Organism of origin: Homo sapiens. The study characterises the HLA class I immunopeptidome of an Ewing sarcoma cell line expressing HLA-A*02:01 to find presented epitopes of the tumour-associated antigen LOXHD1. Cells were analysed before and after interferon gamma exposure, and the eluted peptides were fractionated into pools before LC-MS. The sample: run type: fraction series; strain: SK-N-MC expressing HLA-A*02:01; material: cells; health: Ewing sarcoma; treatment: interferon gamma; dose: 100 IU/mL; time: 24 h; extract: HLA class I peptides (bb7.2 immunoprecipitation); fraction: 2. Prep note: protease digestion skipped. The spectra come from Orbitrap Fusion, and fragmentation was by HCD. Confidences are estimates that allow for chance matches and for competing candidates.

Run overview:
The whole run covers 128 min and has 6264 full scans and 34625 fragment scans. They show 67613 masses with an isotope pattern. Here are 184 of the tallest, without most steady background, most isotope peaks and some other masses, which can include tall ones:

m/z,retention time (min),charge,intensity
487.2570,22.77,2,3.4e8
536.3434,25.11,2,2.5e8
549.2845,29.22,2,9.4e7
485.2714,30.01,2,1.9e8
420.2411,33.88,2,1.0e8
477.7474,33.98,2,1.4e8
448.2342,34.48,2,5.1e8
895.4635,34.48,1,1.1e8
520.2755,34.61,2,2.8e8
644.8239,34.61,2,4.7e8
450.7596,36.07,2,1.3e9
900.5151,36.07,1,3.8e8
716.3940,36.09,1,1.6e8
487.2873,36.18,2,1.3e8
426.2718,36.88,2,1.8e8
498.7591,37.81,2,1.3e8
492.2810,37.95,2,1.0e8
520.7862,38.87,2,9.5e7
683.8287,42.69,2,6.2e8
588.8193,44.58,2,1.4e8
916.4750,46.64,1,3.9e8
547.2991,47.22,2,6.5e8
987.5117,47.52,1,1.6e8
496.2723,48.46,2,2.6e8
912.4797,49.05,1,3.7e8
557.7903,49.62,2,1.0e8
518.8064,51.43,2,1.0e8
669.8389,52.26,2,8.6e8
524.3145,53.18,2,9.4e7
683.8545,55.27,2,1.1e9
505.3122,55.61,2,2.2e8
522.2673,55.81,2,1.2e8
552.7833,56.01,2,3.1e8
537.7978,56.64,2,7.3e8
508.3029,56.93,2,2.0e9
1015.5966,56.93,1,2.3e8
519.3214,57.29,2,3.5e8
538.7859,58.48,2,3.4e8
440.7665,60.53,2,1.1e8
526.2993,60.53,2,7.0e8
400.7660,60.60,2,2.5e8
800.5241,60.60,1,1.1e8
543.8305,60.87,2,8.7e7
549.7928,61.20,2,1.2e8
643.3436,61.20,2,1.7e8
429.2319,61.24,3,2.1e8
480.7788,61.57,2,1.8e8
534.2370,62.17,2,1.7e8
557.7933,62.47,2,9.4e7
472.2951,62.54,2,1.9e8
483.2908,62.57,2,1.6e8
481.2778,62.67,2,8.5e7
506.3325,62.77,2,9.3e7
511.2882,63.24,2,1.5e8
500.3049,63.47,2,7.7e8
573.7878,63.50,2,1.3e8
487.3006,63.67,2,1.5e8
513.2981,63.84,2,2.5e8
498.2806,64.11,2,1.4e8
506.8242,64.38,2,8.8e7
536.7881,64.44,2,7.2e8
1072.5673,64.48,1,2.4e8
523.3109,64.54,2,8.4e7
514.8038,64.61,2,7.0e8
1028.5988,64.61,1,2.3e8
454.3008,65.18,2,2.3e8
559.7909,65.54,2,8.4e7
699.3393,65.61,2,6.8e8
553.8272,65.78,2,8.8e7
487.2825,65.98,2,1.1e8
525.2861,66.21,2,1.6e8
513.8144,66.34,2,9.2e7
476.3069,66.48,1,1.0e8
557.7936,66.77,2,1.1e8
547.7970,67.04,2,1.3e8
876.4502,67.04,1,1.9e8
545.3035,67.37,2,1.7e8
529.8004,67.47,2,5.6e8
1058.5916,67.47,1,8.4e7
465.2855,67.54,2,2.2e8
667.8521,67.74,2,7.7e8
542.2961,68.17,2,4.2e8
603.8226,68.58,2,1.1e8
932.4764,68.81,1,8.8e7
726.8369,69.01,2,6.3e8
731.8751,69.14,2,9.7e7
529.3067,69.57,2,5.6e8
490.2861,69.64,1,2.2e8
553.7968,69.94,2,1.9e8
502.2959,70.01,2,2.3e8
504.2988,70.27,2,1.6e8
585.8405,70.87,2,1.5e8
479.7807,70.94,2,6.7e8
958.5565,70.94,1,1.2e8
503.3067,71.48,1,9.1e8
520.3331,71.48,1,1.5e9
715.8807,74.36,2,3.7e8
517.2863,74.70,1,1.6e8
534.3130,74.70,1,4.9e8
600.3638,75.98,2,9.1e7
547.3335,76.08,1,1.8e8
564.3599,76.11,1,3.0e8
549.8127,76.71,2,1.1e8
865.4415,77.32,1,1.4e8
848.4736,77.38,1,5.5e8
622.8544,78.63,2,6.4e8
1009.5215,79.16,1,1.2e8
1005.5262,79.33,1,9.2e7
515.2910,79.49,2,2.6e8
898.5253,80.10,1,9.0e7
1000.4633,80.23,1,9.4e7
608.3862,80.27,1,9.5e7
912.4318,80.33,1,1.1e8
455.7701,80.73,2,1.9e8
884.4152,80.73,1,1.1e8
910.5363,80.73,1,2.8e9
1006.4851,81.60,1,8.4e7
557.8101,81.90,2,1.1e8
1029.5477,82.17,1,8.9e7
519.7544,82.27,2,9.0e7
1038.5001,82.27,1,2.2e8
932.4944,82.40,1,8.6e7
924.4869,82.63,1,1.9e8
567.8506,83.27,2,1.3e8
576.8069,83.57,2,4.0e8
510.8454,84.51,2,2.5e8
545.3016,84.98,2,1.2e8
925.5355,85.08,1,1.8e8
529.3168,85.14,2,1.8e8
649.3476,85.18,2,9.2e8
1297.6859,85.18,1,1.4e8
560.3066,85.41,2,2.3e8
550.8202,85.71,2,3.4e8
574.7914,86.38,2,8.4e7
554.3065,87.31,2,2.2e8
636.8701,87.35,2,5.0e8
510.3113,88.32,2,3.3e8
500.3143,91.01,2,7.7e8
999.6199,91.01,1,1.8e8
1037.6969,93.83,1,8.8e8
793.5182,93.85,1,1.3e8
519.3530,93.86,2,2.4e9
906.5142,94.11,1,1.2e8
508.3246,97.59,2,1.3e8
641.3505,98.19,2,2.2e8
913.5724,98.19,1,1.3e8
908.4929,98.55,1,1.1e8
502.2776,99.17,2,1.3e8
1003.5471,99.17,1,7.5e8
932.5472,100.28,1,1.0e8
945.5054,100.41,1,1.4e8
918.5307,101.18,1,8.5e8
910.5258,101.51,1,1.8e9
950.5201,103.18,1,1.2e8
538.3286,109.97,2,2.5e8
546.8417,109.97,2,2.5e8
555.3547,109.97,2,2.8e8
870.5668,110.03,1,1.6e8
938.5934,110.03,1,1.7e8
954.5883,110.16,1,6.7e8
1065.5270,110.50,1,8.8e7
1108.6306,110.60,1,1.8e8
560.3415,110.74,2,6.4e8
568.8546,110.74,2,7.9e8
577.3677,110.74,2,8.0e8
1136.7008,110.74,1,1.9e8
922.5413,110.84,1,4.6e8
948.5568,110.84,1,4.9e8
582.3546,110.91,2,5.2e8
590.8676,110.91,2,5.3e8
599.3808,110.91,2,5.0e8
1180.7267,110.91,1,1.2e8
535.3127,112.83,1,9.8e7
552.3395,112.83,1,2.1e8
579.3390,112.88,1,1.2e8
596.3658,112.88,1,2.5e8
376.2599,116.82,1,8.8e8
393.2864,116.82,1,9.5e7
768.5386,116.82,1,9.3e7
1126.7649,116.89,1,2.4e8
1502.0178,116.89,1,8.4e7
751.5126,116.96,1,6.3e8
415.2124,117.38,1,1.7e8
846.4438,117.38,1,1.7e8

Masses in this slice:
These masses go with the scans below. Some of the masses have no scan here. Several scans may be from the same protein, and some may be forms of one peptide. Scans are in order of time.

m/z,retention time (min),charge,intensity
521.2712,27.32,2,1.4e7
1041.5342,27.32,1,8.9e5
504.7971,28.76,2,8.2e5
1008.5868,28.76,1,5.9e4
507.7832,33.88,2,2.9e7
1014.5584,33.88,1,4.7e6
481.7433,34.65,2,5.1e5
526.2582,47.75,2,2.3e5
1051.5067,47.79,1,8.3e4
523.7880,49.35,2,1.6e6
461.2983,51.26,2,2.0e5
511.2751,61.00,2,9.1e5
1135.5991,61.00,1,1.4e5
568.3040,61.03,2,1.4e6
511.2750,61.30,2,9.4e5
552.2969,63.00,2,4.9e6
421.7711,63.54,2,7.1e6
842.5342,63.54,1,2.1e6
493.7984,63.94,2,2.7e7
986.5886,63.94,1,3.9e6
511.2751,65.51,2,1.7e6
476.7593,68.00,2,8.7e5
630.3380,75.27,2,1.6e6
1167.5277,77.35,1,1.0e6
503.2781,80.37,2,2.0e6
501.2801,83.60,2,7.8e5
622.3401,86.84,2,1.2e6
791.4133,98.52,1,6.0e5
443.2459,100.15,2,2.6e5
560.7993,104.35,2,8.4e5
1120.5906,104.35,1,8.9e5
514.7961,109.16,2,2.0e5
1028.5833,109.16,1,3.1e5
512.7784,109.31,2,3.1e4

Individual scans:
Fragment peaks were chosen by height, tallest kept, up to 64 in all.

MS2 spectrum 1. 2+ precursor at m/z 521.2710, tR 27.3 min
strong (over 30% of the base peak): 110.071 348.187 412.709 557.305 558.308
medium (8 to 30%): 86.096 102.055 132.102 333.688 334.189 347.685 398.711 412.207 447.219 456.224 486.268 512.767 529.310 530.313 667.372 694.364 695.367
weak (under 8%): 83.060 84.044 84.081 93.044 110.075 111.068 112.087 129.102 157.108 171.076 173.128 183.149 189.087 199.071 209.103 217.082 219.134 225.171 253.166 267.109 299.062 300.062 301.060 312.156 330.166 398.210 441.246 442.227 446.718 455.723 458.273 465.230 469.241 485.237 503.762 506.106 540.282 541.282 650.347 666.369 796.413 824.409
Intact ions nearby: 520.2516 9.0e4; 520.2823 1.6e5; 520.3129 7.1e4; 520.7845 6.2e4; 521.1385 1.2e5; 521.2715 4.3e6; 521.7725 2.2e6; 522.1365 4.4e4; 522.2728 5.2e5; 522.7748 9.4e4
Peak assignments: imm. E-H2O 84.044; imm. L/I 86.096; imm. E 102.055; imm. H 110.071; imm. R-NH3 112.087; y1 132.102; y2 219.134; b2-NH3 253.166; y3-H2O 330.166; b6++ 347.685; b7++ 412.207; b8-H2O++ 446.718; b8++ 455.723; a4 458.273; b4-NH3 469.241; y4 485.237; b4 486.268; a5 529.310; b5-NH3 540.282; b5 557.305; a6 666.369; b6 694.364
Ranking:
1. RLSEAHESL: 0.99
Protein: Angiomotin-like protein 2 (AMOTL2, Q9Y2J4)

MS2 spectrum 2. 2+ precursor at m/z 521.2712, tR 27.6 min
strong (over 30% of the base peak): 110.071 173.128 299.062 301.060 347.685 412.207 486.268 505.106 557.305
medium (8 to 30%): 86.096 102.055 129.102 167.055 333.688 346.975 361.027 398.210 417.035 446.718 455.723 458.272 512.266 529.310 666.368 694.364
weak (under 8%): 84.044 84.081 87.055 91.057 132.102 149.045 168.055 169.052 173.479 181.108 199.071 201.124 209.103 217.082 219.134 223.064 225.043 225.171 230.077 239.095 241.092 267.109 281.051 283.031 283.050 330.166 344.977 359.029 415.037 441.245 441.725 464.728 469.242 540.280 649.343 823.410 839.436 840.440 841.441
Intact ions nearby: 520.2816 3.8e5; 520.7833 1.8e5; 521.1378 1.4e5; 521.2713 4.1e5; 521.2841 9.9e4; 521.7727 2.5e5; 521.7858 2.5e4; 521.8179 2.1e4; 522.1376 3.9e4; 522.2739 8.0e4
The same precursor as scan 1 and at about the same time. Shared peaks include that scan's b4, b5, b6, b6++, b7++, b8++, y1 and y2.
Peak assignments: imm. E-H2O 84.044; imm. L/I 86.096; imm. E 102.055; imm. H 110.071; y1 132.102; int(AH-CO) 181.108; int(SE-H2O) 199.071; y2-H2O 201.124; int(AH) 209.103; int(SE) 217.082; y2 219.134; int(HE) 267.109; y3-H2O 330.166; b6++ 347.685; b7++ 412.207; b8-H2O++ 446.718; b8++ 455.723; a4 458.272; b4-NH3 469.242; b4 486.268; parent-H2O++ 512.266; a5 529.310; b5-NH3 540.280; b5 557.305; a6 666.368; b6 694.364; b7 823.410
Ranking:
1. RLSEAHESL: 0.99
Protein: Angiomotin-like protein 2 (AMOTL2, Q9Y2J4)

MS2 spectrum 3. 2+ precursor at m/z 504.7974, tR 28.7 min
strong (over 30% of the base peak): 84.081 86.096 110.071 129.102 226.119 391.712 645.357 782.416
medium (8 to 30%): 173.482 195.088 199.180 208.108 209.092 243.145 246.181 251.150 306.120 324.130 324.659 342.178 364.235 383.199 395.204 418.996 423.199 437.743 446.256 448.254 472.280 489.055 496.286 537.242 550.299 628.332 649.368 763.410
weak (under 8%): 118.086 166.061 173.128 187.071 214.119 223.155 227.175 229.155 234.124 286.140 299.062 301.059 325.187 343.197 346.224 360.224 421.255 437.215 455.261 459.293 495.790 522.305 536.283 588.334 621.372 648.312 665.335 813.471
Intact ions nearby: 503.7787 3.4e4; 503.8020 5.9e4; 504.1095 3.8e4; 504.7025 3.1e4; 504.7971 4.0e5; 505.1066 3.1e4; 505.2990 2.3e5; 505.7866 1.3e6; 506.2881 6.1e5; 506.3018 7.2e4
Peak assignments: imm. K-NH3 84.081; imm. L/I 86.096; imm. H 110.071; y1 118.086; int(GE) 187.071; int(HG) 195.088; a2 199.180; int(VN) 214.119; int(LH-CO) 223.155; b2 227.175; y2-NH3 229.155; int(NK) 243.145; y2 246.181; int(LH) 251.150; int(GEV) 286.140; int(HGE-H2O) 306.120; int(HGE) 324.130; b6++ 325.187; y3-NH3 343.197; b3-H2O 346.224; y3 360.224; b3 364.235; y7-NH3++ 383.199; y7++ 391.712; b4 421.255; int(HGEV) 423.199; int(LHGE) 437.215; b8-NH3++ 437.743; b8++ 446.256; y8++ 448.254; y4 459.293; parent-H2O++ 495.790; parent-NH3++ 496.286; a5 522.305; b5 550.299; y5 588.334; a6 621.372; y6-NH3 628.332; y6 645.357; b6 649.368; b7 763.410; y7 782.416
Ranking:
1. ILHGEVNKV: 0.99
Protein: Nucleoporin-62 C-terminal-like protein (NUP62CL, Q9H1M0)

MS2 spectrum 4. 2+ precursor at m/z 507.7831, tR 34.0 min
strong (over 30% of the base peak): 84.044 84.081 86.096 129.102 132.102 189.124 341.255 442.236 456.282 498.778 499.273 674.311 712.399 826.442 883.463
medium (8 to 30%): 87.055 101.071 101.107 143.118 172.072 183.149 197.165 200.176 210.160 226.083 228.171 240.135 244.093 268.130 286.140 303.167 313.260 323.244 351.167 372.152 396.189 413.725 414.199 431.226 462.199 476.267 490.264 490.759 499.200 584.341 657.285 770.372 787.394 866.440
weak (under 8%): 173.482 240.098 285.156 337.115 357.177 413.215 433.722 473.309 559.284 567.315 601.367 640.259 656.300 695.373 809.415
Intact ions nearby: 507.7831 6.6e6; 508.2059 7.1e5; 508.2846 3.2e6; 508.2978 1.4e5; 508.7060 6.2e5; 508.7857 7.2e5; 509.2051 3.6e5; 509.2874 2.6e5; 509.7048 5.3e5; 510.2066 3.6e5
Peak assignments: imm. Q-NH3 84.044; imm. K-NH3 84.081; imm. L/I 86.096; imm. N 87.055; imm. Q 101.071; a1 101.107; y1 132.102; int(NG) 172.072; y2 189.124; a2 200.176; b2-H2O 210.160; b2 228.171; int(DQ) 244.093; y3-H2O 285.156; y3-NH3 286.140; y3 303.167; a3 313.260; b3-H2O 323.244; b3 341.255; int(IDQ) 357.177; int(DQQ) 372.152; y4-H2O 413.215; b7++ 413.725; y4-NH3 414.199; y4 431.226; b8-NH3++ 433.722; b8++ 442.236; b4 456.282; parent-H2O++ 498.778; parent-NH3++ 499.273; y5 559.284; b5-NH3 567.315; b5 584.341; y6-H2O 656.300; y6-NH3 657.285; y6 674.311; b6-NH3 695.373; b6 712.399; y7-NH3 770.372; y7 787.394; b7-NH3 809.415; b7 826.442; b8-NH3 866.440; b8 883.463
Ranking:
1. KVIDQQNGL: 0.99
Protein: Replication protein A 70 kDa DNA-binding subunit (RPA1, P27694)

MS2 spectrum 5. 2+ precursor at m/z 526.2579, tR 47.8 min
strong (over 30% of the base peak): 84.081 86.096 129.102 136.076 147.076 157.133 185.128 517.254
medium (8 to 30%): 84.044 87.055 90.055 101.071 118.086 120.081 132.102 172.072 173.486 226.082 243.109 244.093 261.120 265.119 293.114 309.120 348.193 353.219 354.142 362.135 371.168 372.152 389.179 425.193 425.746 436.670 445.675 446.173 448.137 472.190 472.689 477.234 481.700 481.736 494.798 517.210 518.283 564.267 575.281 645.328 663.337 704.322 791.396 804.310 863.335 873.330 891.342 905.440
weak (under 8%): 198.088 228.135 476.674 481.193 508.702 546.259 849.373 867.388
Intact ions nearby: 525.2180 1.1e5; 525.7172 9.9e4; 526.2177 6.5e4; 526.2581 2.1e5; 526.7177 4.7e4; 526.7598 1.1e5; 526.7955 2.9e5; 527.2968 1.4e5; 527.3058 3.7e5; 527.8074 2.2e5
Peak assignments: imm. E-H2O 84.044; imm. L/I 86.096; imm. N 87.055; y1 90.055; imm. Q 101.071; imm. Y 136.076; y2 147.076; a2 157.133; int(NG) 172.072; b2 185.128; int(VQ) 228.135; y3-H2O 243.109; y3-NH3 244.093; y3 261.120; int(YE-CO) 265.119; int(YE) 293.114; b3 348.193; y4-H2O 371.168; y4-NH3 372.152; y4 389.179; b4 477.234; parent-H2O++ 517.254; b5-H2O 546.259; b5 564.267; y6 575.281; b6-H2O 645.328; b6 663.337; y7 704.322; b7 791.396; y8-H2O 849.373; y8 867.388; b8 905.440
Ranking:
1. ALYESVQNGA: 0.99
Protein: HMG domain-containing protein 3 (HMGXB3, Q12766)

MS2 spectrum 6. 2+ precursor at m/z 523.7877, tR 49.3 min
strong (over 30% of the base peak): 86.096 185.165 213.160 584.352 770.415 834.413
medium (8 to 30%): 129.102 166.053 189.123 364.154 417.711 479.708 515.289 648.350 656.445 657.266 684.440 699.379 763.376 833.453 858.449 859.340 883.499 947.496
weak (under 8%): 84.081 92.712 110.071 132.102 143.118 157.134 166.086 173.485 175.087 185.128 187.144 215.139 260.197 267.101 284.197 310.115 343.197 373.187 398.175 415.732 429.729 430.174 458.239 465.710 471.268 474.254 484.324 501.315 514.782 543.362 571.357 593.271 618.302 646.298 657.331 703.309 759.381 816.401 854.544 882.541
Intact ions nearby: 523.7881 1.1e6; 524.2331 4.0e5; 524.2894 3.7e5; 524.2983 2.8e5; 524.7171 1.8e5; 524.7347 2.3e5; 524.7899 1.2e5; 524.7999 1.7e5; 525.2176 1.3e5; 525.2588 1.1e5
Peak assignments: imm. L/I 86.096; y1 132.102; int(LA-CO) 157.134; int(LA) 185.128; a2 185.165; y2 189.123; b2 213.160; b3 284.197; y7-H2O++ 373.187; y8++ 417.711; b8++ 429.729; b9++ 458.239; y9++ 474.254; y5 501.315; parent-H2O++ 514.782; y6-CH4SO 584.352; y6 648.350; y7-CH4SO 699.379; b7 759.381; y7 763.376; y8-CH4SO 770.415; y8-H2O 816.401; y8 834.413; b8 858.449; y9-CH4SO 883.499; y9 947.496
Ranking:
1. VLADM[Oxidation]RGVGL: 0.99
Protein: Testis-specific Y-encoded-like protein 2 (TSPYL2, Q9H2G4)
Looks chimeric with: TLIRSIPTM[Oxidation] [z=2] - y1 166.053; b2 215.139; y2 267.101; y3 364.154; b4 484.324; b5 571.357; b6 684.440; y7 833.453; b8 882.541

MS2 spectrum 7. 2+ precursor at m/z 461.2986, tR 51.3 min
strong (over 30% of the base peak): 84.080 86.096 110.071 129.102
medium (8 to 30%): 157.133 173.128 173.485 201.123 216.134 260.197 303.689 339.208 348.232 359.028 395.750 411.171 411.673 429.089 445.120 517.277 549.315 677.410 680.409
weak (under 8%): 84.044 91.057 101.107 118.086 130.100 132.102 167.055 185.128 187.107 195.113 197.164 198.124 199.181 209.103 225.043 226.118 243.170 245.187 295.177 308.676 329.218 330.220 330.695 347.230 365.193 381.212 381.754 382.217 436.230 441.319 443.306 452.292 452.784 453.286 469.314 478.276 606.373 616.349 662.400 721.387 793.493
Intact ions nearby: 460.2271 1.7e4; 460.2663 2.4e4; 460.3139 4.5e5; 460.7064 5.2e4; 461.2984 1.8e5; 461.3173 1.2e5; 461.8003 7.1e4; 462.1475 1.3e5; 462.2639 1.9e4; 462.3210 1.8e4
Peak assignments: imm. K-NH3 84.080; imm. L/I 86.096; a1 101.107; imm. H 110.071; y1 132.102; y2 245.187; b6-NH3++ 295.177; b6++ 303.689; b7-NH3++ 330.695; b7++ 339.208; int(AGVH) 365.193; b8++ 395.750; a5 441.319; parent-H2O++ 452.292; parent-NH3++ 452.784; y4 453.286; b5 469.314; b6 606.373; b7 677.410; y7 680.409; y8 793.493
Ranking:
1. KLAGVHALL: 0.99
Protein: Vacuolar protein sorting-associated protein 51 homolog (VPS51, Q9UID3)

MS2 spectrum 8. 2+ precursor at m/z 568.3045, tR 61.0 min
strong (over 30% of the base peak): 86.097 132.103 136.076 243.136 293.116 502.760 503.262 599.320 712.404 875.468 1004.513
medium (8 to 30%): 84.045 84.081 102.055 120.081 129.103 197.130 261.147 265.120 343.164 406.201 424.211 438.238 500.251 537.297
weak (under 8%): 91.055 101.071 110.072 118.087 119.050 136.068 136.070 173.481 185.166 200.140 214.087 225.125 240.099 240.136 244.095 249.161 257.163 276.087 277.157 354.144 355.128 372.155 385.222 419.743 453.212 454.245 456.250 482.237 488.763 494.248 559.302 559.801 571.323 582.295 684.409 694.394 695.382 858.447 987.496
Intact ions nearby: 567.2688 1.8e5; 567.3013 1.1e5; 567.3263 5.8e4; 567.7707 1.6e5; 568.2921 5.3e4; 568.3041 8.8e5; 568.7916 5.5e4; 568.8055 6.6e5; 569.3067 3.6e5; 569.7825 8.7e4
Peak assignments: imm. E-H2O 84.045; imm. K-NH3 84.081; imm. L/I 86.097; imm. Q 101.071; imm. E 102.055; y1 132.103; imm. Y 136.076; b2-NH3 240.136; y2-H2O 243.136; int(QD) 244.095; int(IY-CO) 249.161; b2 257.163; y2 261.147; int(YE-CO) 265.120; int(IY) 277.157; int(YE) 293.116; int(QDV) 343.164; int(QQD) 372.155; b3 385.222; y3-H2O 406.201; y3 424.211; b7++ 438.238; int(QDVI) 456.250; b4-H2O 482.237; b8-NH3++ 494.248; b4 500.251; b8++ 502.760; b8++ iso1 503.262; y4 537.297; parent-H2O++ 559.302; parent-H2O++ iso1 559.801; a5 571.323; b5-NH3 582.295; b5 599.320; a6 684.409; b6-H2O 694.394; b6-NH3 695.382; b6 712.404; b7-NH3 858.447; b7 875.468; b8 1004.513
Ranking:
1. KQQDVIYEL: 0.99
Protein: Rho guanine nucleotide exchange factor 2 (ARHGEF2, Q92974)

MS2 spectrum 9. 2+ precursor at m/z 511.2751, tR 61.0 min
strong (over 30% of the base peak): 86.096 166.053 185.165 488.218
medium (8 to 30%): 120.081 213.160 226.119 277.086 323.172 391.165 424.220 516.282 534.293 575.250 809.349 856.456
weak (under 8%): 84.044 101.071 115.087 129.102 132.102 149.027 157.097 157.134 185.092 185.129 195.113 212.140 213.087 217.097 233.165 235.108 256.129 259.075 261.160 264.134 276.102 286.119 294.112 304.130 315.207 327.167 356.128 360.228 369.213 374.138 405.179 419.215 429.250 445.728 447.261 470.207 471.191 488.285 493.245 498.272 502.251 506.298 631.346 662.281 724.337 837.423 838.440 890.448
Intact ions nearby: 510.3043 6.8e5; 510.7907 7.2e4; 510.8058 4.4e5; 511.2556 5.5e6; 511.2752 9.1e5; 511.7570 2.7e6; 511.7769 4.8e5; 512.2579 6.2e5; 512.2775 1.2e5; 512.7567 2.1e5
Peak assignments: imm. E-H2O 84.044; imm. L/I 86.096; y1 132.102; a2 157.134; b2 185.129; y7++ 419.215; b8++ 445.728; y6 724.337; y7 837.423; b8 890.448
Ranking:
1. ALLGMM[Oxidation]KEL: 0.45
2. ALLGM[Oxidation]MKEL: 0.40
Protein: Probable E3 ubiquitin-protein ligase HERC6 (HERC6, Q8IVU3)
Looks chimeric with: VLFSSPPQM[Oxidation] [z=2] - y1 166.053; b2 213.160; y2 294.112; b3 360.228; y3 391.165; b4 447.261; y4 488.218; b5 534.293; y5 575.250; b6 631.346; y6 662.281; y7 809.349; b8 856.456

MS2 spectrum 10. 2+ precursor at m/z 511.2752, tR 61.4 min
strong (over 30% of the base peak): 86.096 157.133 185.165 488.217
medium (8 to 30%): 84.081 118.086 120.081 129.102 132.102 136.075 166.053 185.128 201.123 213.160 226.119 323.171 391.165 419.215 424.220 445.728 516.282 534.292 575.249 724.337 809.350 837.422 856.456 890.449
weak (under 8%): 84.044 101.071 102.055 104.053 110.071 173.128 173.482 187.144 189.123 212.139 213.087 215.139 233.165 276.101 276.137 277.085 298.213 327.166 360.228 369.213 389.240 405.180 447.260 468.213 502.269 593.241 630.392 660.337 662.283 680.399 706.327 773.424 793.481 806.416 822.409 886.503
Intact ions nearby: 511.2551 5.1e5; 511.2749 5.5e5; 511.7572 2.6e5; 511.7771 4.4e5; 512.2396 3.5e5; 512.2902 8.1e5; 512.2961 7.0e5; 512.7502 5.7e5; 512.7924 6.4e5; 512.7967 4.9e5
Peak assignments: imm. E-H2O 84.044; imm. K-NH3 84.081; imm. L/I 86.096; imm. E 102.055; imm. M 104.053; y1 132.102; a2 157.133; b2 185.128; b3 298.213; y3 389.240; y7++ 419.215; b8++ 445.728; b5 502.269; y6-CH4SO 660.337; y6-H2O 706.327; y6 724.337; y7-CH4SO 773.424; y7 837.422; y8-CH4SO 886.503; b8 890.449
Ranking:
1. ALLGM[Oxidation]MKEL: 0.70
2. ALLGMM[Oxidation]KEL: 0.25
Protein: Probable E3 ubiquitin-protein ligase HERC6 (HERC6, Q8IVU3)
Looks chimeric with: VLFSSPPQM[Oxidation] [z=2] - y1 166.053; b2 213.160; b3 360.228; y3 391.165; b4 447.260; y4 488.217; b5 534.292; y5 575.249; y6 662.283; y7 809.350; b8 856.456

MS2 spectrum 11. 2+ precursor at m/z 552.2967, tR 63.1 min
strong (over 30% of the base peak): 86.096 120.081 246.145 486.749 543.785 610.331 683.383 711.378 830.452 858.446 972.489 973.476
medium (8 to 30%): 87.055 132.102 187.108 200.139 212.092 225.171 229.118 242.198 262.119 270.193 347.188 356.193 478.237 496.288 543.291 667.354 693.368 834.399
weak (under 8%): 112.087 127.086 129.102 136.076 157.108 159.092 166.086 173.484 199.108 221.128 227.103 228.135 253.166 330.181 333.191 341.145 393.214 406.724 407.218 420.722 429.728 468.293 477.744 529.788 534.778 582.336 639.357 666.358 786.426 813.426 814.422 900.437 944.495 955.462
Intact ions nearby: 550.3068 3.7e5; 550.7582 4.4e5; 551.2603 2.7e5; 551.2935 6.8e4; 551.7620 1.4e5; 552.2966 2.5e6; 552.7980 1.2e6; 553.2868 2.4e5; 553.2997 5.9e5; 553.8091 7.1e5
Peak assignments: imm. L/I 86.096; imm. N 87.055; imm. R-NH3 112.087; imm. F 120.081; y1 132.102; int(PE-CO) 199.108; int(PE) 227.103; y2-H2O 228.135; y2-NH3 229.118; a2 242.198; y2 246.145; b2-NH3 253.166; int(FN) 262.119; b2 270.193; int(PEN) 341.145; b6-H2O++ 347.188; b6++ 356.193; y3 393.214; b7-H2O++ 420.722; b7++ 429.728; a4 468.293; b8-H2O++ 477.744; b8-NH3++ 478.237; b8++ 486.749; b4 496.288; parent-H2O++ 543.291; parent-NH3++ 543.785; a5 582.336; b5 610.331; a6 683.383; b6-H2O 693.368; b6 711.378; a7 830.452; y7 834.399; b7 858.446; a8 944.495; b8-NH3 955.462; b8 972.489
Ranking:
1. RLPENTFNI: 0.99
Protein: Probable E3 ubiquitin-protein ligase HERC6 (HERC6, Q8IVU3)

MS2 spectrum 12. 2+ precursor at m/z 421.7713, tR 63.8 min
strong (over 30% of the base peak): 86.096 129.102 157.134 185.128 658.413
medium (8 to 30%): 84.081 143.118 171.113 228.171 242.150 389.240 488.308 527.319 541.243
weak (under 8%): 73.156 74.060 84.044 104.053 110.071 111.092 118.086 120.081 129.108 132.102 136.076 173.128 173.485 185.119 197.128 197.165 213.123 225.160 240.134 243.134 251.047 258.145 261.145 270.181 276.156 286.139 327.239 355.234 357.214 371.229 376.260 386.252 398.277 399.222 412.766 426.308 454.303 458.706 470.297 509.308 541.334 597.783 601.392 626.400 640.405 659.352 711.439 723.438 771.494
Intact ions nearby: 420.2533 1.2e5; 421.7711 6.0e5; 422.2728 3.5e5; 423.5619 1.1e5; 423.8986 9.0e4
Peak assignments: imm. E-H2O 84.044; imm. K-NH3 84.081; imm. L/I 86.096; y1 132.102; int(LG-CO) 143.118; a2 157.134; int(LG) 171.113; b2 185.128; int(VK) 228.171; int(KE-H2O) 240.134; b3 242.150; y2-H2O 243.134; int(KE) 258.145; y2 261.145; int(GLV) 270.181; a4 327.239; b4 355.234; int(VKE) 357.214; y3-H2O 371.229; y7++ 386.252; y3 389.240; int(GLVK) 398.277; parent-H2O++ 412.766; a5 426.308; b5 454.303; y4-H2O 470.297; y4 488.308; y5 601.392; y6-H2O 640.405; y6 658.413; b7 711.439; y7 771.494
Ranking:
1. ALGLVKEL: 0.98
Protein: Rho guanine nucleotide exchange factor 2 (ARHGEF2, Q92974)

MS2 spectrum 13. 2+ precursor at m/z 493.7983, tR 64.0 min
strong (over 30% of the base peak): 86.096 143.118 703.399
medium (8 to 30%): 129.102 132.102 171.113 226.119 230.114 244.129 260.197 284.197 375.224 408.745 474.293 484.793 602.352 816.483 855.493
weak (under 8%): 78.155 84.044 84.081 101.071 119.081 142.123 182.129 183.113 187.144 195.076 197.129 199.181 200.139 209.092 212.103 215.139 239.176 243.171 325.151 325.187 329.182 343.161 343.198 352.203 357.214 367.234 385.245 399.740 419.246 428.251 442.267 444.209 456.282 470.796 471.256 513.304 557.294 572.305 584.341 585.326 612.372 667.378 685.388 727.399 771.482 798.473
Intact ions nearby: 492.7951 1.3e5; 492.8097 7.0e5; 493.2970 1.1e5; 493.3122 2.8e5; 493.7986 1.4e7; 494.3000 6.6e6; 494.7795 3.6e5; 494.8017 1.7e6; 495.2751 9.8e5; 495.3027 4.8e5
Peak assignments: imm. Q-NH3 84.044; imm. K-NH3 84.081; imm. L/I 86.096; imm. Q 101.071; y1 132.102; a2 143.118; b2 171.113; int(IT-CO) 187.144; int(IT-H2O) 197.129; int(TQ-H2O) 212.103; int(IT) 215.139; int(TQ) 230.114; y2-NH3 243.171; int(DK) 244.129; y2 260.197; b3 284.197; int(TQV) 329.182; int(QVD) 343.161; y6-H2O++ 343.198; y6++ 352.203; y3-H2O 357.214; b4-H2O 367.234; y3 375.224; b4 385.245; y7-H2O++ 399.740; y7++ 408.745; b8-H2O++ 419.246; b8++ 428.251; int(ITQV) 442.267; int(TQVD) 444.209; y4-H2O 456.282; int(QVDK) 471.256; y4 474.293; parent-H2O++ 484.793; b5 513.304; y5-H2O 584.341; y5-NH3 585.326; y5 602.352; b6 612.372; y6-H2O 685.388; y6 703.399; b7 727.399; y7-H2O 798.473; y7 816.483; b8 855.493
Ranking:
1. GLITQVDKL: 0.99
Protein: Centromere/kinetochore protein zw10 homolog (ZW10, O43264)

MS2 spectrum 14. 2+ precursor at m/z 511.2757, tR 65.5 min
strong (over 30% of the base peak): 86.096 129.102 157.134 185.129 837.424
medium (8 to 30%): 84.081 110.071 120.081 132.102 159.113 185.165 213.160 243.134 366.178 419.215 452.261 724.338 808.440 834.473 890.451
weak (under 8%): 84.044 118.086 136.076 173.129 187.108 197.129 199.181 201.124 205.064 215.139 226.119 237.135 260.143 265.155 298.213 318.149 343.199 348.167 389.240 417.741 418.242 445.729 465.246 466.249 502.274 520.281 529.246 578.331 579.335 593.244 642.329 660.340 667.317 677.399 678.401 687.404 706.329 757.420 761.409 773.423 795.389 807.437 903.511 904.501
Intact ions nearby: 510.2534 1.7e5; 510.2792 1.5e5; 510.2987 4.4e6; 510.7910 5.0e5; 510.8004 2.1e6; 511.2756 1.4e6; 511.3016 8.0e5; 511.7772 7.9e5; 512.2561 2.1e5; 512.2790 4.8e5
Peak assignments: imm. E-H2O 84.044; imm. K-NH3 84.081; imm. L/I 86.096; y1 132.102; a2 157.134; b2 185.129; int(GM[Oxidation]) 205.064; y2-H2O 243.134; int(MK) 260.143; b3 298.213; int(LGM[Oxidation]) 318.149; y3 389.240; y7++ 419.215; b8++ 445.729; b5 502.274; y4 520.281; y6-CH4SO 660.340; y5 667.317; y6-H2O 706.329; y6 724.338; b7 761.409; y7-CH4SO 773.423; y7 837.424; b8 890.451
Ranking:
1. ALLGM[Oxidation]MKEL: 0.98
Protein: Probable E3 ubiquitin-protein ligase HERC6 (HERC6, Q8IVU3)

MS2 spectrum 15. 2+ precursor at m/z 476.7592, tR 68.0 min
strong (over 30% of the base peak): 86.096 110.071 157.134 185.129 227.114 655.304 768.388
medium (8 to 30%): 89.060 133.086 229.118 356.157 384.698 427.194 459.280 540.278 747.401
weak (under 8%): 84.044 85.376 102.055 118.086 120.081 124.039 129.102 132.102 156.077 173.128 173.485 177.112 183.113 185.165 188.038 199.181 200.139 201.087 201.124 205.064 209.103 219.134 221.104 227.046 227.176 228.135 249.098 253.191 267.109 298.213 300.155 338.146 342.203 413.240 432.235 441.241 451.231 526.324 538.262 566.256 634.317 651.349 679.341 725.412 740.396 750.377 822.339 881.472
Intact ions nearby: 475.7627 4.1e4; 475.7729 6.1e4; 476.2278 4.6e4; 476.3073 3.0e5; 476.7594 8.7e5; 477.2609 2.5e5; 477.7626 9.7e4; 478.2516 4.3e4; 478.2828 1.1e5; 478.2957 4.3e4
Peak assignments: imm. E-H2O 84.044; imm. L/I 86.096; imm. E 102.055; imm. H 110.071; a2 157.134; b2 185.129; int(LL-CO) 199.181; int(AE) 201.087; int(LD-CO) 201.124; y2-H2O 209.103; y2 227.114; int(LL) 227.176; int(LD) 229.118; int(EH-H2O) 249.098; int(EH) 267.109; b3 298.213; int(DLA) 300.155; y3-H2O 338.146; int(LLD) 342.203; y3 356.157; y7++ 384.698; b4 413.240; y4 427.194; b8++ 432.235; y8++ 441.241; int(LAEH) 451.231; b5 526.324; y5 540.278; y6 655.304; y7-H2O 750.377; y7 768.388; y8 881.472
Ranking:
1. ALLDLAEHA: 0.99
Protein: Sterile alpha motif domain-containing protein 9 (SAMD9, Q5K651)

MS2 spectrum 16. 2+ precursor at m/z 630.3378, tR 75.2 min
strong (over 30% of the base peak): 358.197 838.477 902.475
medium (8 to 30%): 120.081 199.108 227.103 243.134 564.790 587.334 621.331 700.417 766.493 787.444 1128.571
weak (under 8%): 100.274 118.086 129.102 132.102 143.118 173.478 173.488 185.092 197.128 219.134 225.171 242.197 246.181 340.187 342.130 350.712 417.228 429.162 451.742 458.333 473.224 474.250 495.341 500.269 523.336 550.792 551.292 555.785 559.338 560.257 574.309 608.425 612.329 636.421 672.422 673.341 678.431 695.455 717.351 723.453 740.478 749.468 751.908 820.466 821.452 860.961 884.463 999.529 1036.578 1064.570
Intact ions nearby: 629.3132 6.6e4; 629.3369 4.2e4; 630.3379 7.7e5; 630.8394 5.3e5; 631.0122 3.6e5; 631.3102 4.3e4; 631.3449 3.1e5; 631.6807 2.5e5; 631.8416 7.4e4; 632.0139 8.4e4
Peak assignments: y1 132.102; int(PE-CO) 199.108; int(PE) 227.103; a2 242.197; y2-H2O 243.134; y3-H2O 340.187; int(DPE) 342.130; b6++ 350.712; y3 358.197; b3 417.228; int(SDPE) 429.162; b8++ 451.742; y4 473.224; b4 474.250; b9++ 500.269; b5-CH4SO 523.336; b10-H2O++ 555.785; a5 559.338; y5 560.257; b10++ 564.790; b5 587.334; parent-H2O++ 621.331; b6-CH4SO 636.421; a6 672.422; y6 673.341; b6 700.417; b7-CH4SO 723.453; b7 787.444; b8-CH4SO 838.477; b8-H2O 884.463; b8 902.475; b9 999.529; b10-CH4SO 1064.570; b10 1128.571
Ranking:
1. RLM[Oxidation]GLLSDPEL: 0.99
Protein: MMS19 nucleotide excision repair protein homolog (MMS19, Q96T76)

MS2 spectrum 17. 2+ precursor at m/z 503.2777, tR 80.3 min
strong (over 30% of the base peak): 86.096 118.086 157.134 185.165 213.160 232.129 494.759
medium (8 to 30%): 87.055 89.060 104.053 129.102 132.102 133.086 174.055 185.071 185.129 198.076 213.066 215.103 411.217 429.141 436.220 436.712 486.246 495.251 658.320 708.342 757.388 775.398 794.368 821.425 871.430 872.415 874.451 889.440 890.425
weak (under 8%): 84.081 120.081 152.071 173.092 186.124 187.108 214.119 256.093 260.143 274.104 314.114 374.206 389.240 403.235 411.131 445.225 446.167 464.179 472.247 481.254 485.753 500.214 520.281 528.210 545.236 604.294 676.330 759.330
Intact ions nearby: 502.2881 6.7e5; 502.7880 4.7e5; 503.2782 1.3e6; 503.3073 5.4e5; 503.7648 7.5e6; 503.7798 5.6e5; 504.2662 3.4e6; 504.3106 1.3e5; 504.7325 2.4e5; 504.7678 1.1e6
Relative to scan 14, this peptide measures about 16.00 Da lighter. The peaks in common include scan 14's b2, y1, y3 and y4. Moved by the same mass, divided by the ion's charge: scan 14's b8 to 874.451, y6 to 708.342, y7 to 821.425, y7++ to 411.217.
Peak assignments: imm. K-NH3 84.081; imm. L/I 86.096; imm. M 104.053; y1 132.102; a2 157.134; b2 185.129; y3 389.240; y7++ 411.217; parent-NH3++ 494.759; y4 520.281; y6 708.342; y7 821.425; b8 874.451
Ranking:
1. ALLGMMKEL: 0.98
Protein: Probable E3 ubiquitin-protein ligase HERC6 (HERC6, Q8IVU3)

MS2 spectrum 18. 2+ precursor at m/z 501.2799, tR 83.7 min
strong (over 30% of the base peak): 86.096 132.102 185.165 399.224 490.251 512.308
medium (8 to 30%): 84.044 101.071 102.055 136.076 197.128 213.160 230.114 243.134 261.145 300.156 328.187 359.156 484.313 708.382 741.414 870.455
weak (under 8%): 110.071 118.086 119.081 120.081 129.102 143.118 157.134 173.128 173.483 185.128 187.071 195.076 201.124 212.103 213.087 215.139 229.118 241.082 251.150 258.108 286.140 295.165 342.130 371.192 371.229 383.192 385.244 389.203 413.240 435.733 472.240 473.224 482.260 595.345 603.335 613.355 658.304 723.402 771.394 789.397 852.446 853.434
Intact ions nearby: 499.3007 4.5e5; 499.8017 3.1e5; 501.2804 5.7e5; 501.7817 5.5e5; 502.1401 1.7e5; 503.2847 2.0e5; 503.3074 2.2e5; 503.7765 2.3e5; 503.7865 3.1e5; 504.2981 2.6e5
Peak assignments: imm. E-H2O 84.044; imm. L/I 86.096; imm. Q 101.071; imm. E 102.055; y1 132.102; int(AI-CO) 157.134; int(AI) 185.128; a2 185.165; int(DA) 187.071; int(IT-H2O) 197.128; int(LD-CO) 201.124; int(TQ-H2O) 212.103; b2 213.160; int(IT) 215.139; int(LD) 229.118; int(TQ) 230.114; y2-H2O 243.134; int(QE) 258.108; y2 261.145; int(LDA) 300.156; b3 328.187; int(TQE) 359.156; y3-H2O 371.192; a4 371.229; y3 389.203; b4 399.224; int(LDAI) 413.240; y4-H2O 472.240; y4-NH3 473.224; a5 484.313; y4 490.251; b5 512.308; b6-H2O 595.345; y5 603.335; b6 613.355; b7-H2O 723.402; b7 741.414; y7-H2O 771.394; y7 789.397; b8-H2O 852.446; b8-NH3 853.434; b8 870.455
Ranking:
1. VLDAITQEL: 0.99
Protein: SWI/SNF-related matrix-associated actin-dependent regulator of chromatin subfamily A-like protein 1 (SMARCAL1, Q9NZC9)

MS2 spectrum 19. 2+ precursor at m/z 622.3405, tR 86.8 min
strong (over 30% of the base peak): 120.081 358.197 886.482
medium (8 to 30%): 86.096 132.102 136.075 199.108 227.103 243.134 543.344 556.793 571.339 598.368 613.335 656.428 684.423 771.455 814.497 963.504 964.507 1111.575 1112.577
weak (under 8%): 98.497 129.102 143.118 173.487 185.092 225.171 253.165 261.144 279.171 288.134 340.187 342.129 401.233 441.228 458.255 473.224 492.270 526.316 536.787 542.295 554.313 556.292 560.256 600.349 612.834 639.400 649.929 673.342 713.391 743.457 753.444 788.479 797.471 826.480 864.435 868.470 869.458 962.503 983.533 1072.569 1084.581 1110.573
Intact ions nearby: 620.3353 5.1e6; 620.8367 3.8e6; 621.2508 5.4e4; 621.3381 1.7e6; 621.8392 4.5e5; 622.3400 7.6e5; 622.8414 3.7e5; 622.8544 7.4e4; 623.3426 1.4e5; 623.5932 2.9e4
Against scan 16, this peptide measures about 15.99 Da lighter. The peaks in common include scan 16's y1, y3, y4, y5 and y6. Shifted by that mass: scan 16's b3 to 401.233, b4 to 458.255, b5 to 571.339, b6 to 684.423, b7 to 771.455.
Peak assignments: imm. L/I 86.096; y1 132.102; int(PE-CO) 199.108; int(PE) 227.103; y2-H2O 243.134; b2-NH3 253.165; y2 261.144; y3-H2O 340.187; int(DPE) 342.129; y3 358.197; b3 401.233; b4-NH3 441.228; b4 458.255; y4 473.224; b9++ 492.270; a5 543.344; b5-NH3 554.313; b10++ 556.793; y5 560.256; b5 571.339; parent-H2O++ 613.335; a6 656.428; y6 673.342; b6 684.423; a7 743.457; b7-H2O 753.444; b7 771.455; b8-H2O 868.470; b8-NH3 869.458; b8 886.482; b9 983.533; a10 1084.581; b10 1112.577
Ranking:
1. RLMGLLSDPEL: 0.99
Protein: MMS19 nucleotide excision repair protein homolog (MMS19, Q96T76)

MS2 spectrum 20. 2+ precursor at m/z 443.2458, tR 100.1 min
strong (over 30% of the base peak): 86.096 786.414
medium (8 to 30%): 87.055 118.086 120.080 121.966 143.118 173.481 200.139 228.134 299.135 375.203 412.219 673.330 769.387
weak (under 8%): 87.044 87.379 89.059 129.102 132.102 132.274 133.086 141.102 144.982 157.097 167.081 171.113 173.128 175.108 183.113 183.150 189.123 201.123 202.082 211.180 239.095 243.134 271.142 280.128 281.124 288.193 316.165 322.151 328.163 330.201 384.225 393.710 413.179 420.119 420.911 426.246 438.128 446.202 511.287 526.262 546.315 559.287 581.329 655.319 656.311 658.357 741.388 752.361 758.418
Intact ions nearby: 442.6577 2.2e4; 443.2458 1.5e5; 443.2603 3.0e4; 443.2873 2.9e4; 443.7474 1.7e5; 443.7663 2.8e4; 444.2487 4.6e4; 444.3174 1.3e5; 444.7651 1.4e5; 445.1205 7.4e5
Peak assignments: none
Ranking: not identified

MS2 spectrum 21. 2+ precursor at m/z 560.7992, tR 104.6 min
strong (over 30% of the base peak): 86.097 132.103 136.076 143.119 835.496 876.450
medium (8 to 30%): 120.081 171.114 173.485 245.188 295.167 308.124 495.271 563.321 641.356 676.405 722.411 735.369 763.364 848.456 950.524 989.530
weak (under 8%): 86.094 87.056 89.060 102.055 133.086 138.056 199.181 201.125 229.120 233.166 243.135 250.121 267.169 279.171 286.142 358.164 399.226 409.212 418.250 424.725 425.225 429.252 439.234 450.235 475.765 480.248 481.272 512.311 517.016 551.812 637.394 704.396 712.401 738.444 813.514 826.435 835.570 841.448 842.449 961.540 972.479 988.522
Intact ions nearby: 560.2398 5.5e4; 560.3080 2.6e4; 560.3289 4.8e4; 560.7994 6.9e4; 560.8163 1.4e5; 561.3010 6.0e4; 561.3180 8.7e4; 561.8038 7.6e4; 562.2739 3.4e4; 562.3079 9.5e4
Peak assignments: imm. L/I 86.097; imm. N 87.056; imm. E 102.055; y1 132.103; imm. Y 136.076; a2 143.119; b2 171.114; int(ID-CO) 201.125; int(ID) 229.120; int(LE) 243.135; y2 295.167; int(DLE) 358.164; b4 399.226; y3 409.212; y4 480.248; b5 512.311; b6 641.356; b8 826.435; b9-NH3 972.479
Ranking:
1. GLIDLEANYL: 0.99
Protein: Solute carrier family 35 member F1 (SLC35F1, Q5T1Q4)

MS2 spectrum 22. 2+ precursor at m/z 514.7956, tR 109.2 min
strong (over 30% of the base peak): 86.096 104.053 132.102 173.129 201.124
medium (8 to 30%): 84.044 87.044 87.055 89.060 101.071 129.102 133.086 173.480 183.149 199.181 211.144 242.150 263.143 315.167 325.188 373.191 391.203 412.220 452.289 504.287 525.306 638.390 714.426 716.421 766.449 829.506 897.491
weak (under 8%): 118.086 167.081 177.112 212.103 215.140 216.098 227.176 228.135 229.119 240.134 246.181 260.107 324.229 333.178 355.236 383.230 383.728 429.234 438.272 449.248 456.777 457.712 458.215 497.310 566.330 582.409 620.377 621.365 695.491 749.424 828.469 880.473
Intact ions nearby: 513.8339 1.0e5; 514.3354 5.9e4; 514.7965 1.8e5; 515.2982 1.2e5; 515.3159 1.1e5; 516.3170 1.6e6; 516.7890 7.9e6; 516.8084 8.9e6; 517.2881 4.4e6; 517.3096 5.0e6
Peak assignments: imm. Q-NH3 84.044; imm. L/I 86.096; imm. N 87.055; imm. Q 101.071; imm. M 104.053; y1 132.102; a2 173.129; int(PL-CO) 183.149; int(LI-CO) 199.181; b2 201.124; int(PL) 211.144; int(NP) 212.103; int(LI) 227.176; int(LN) 228.135; int(IQ) 242.150; int(QM) 260.107; y2 263.143; b3 315.167; int(PLI) 324.229; int(LNP) 325.188; int(LIQ) 355.236; y3-H2O 373.191; y3 391.203; b4 412.220; int(LNPL) 438.272; int(PLIQ) 452.289; a5 497.310; y4 504.287; b5 525.306; b6-H2O 620.377; b6-NH3 621.365; b6 638.390; y6 714.426; b7-NH3 749.424; b7 766.449; y7 828.469; b8 897.491
Ranking:
1. SLNPLIQML: 0.99
Protein: Probable E3 ubiquitin-protein ligase HERC6 (HERC6, Q8IVU3)

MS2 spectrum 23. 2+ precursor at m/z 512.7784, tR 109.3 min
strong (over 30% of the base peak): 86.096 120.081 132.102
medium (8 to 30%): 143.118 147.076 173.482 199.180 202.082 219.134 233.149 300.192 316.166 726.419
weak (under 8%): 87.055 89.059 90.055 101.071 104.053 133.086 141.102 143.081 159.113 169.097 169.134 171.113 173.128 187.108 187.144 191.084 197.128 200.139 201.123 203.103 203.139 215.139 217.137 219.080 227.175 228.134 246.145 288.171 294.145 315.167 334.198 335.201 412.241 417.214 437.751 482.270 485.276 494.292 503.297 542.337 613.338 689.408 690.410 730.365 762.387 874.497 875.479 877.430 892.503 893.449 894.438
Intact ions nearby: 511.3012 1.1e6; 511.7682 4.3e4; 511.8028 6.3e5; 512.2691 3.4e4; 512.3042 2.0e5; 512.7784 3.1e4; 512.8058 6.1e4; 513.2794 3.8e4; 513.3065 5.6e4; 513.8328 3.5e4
Peak assignments: imm. L/I 86.096; imm. N 87.055; imm. F 120.081; y1 132.102; a2 143.118; b2 171.113; y2-H2O 228.134; y2 246.145; int(LNS) 315.167; b5 485.276; b7-NH3 762.387; b8 893.449
Ranking:
1. AVLNSFFNL: 0.90
Protein: Peroxisomal N(1)-acetyl-spermine/spermidine oxidase (PAOX, Q6QHF9)

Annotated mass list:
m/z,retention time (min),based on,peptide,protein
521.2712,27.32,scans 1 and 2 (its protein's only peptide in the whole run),RLSEAHESL,AMOTL2 (rests on one peptide)
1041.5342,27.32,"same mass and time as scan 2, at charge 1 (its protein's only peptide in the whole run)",RLSEAHESL,AMOTL2 (rests on one peptide)
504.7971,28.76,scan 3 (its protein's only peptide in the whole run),ILHGEVNKV,NUP62CL (rests on one peptide)
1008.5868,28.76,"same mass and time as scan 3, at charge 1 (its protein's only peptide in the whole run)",ILHGEVNKV,NUP62CL (rests on one peptide)
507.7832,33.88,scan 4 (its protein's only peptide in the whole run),KVIDQQNGL,RPA1 (rests on one peptide)
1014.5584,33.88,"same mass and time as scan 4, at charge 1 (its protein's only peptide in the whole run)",KVIDQQNGL,RPA1 (rests on one peptide)
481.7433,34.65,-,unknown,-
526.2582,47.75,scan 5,ALYESVQNGA,HMGXB3
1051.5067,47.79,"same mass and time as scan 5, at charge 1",ALYESVQNGA,HMGXB3
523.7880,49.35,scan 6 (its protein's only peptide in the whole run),VLADM[Oxidation]RGVGL,TSPYL2 (rests on one peptide)
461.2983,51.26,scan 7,KLAGVHALL,VPS51
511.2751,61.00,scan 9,ALLGMM[Oxidation]KEL (site uncertain),HERC6
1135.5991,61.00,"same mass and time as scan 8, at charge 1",KQQDVIYEL,ARHGEF2
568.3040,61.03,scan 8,KQQDVIYEL,ARHGEF2
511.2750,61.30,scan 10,ALLGM[Oxidation]MKEL (site uncertain),HERC6
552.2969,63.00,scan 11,RLPENTFNI,HERC6
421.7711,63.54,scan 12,ALGLVKEL,ARHGEF2
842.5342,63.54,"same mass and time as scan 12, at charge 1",ALGLVKEL,ARHGEF2
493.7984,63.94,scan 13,GLITQVDKL,ZW10
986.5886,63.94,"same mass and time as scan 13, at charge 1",GLITQVDKL,ZW10
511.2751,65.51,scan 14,ALLGM[Oxidation]MKEL,HERC6
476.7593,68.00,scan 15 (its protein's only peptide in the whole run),ALLDLAEHA,SAMD9 (rests on one peptide)
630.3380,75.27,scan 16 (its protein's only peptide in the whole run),RLM[Oxidation]GLLSDPEL,MMS19 (rests on one peptide)
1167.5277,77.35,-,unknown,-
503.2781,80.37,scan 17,ALLGMMKEL,HERC6
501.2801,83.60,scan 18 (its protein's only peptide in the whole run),VLDAITQEL,SMARCAL1 (rests on one peptide)
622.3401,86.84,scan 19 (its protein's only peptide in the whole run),RLMGLLSDPEL,MMS19 (rests on one peptide)
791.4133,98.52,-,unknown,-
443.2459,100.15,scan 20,unknown,-
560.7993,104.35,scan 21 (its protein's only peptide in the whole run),GLIDLEANYL,SLC35F1 (rests on one peptide)
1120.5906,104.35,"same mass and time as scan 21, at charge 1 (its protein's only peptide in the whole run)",GLIDLEANYL,SLC35F1 (rests on one peptide)
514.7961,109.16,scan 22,SLNPLIQML,HERC6
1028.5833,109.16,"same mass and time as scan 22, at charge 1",SLNPLIQML,HERC6
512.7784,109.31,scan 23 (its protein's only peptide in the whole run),AVLNSFFNL,PAOX (rests on one peptide)

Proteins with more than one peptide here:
- Scans 8 and 12: 2 peptides of Rho guanine nucleotide exchange factor 2 (ARHGEF2, Q92974). These scans cover residues 235-243 and 418-425 of its 986 residues.
- Scans 9, 10, 11, 14, 17 and 22: 3 peptides of Probable E3 ubiquitin-protein ligase HERC6 (HERC6, Q8IVU3). These scans cover residues 530-538, 561-569 and 578-586 of its 1022 residues.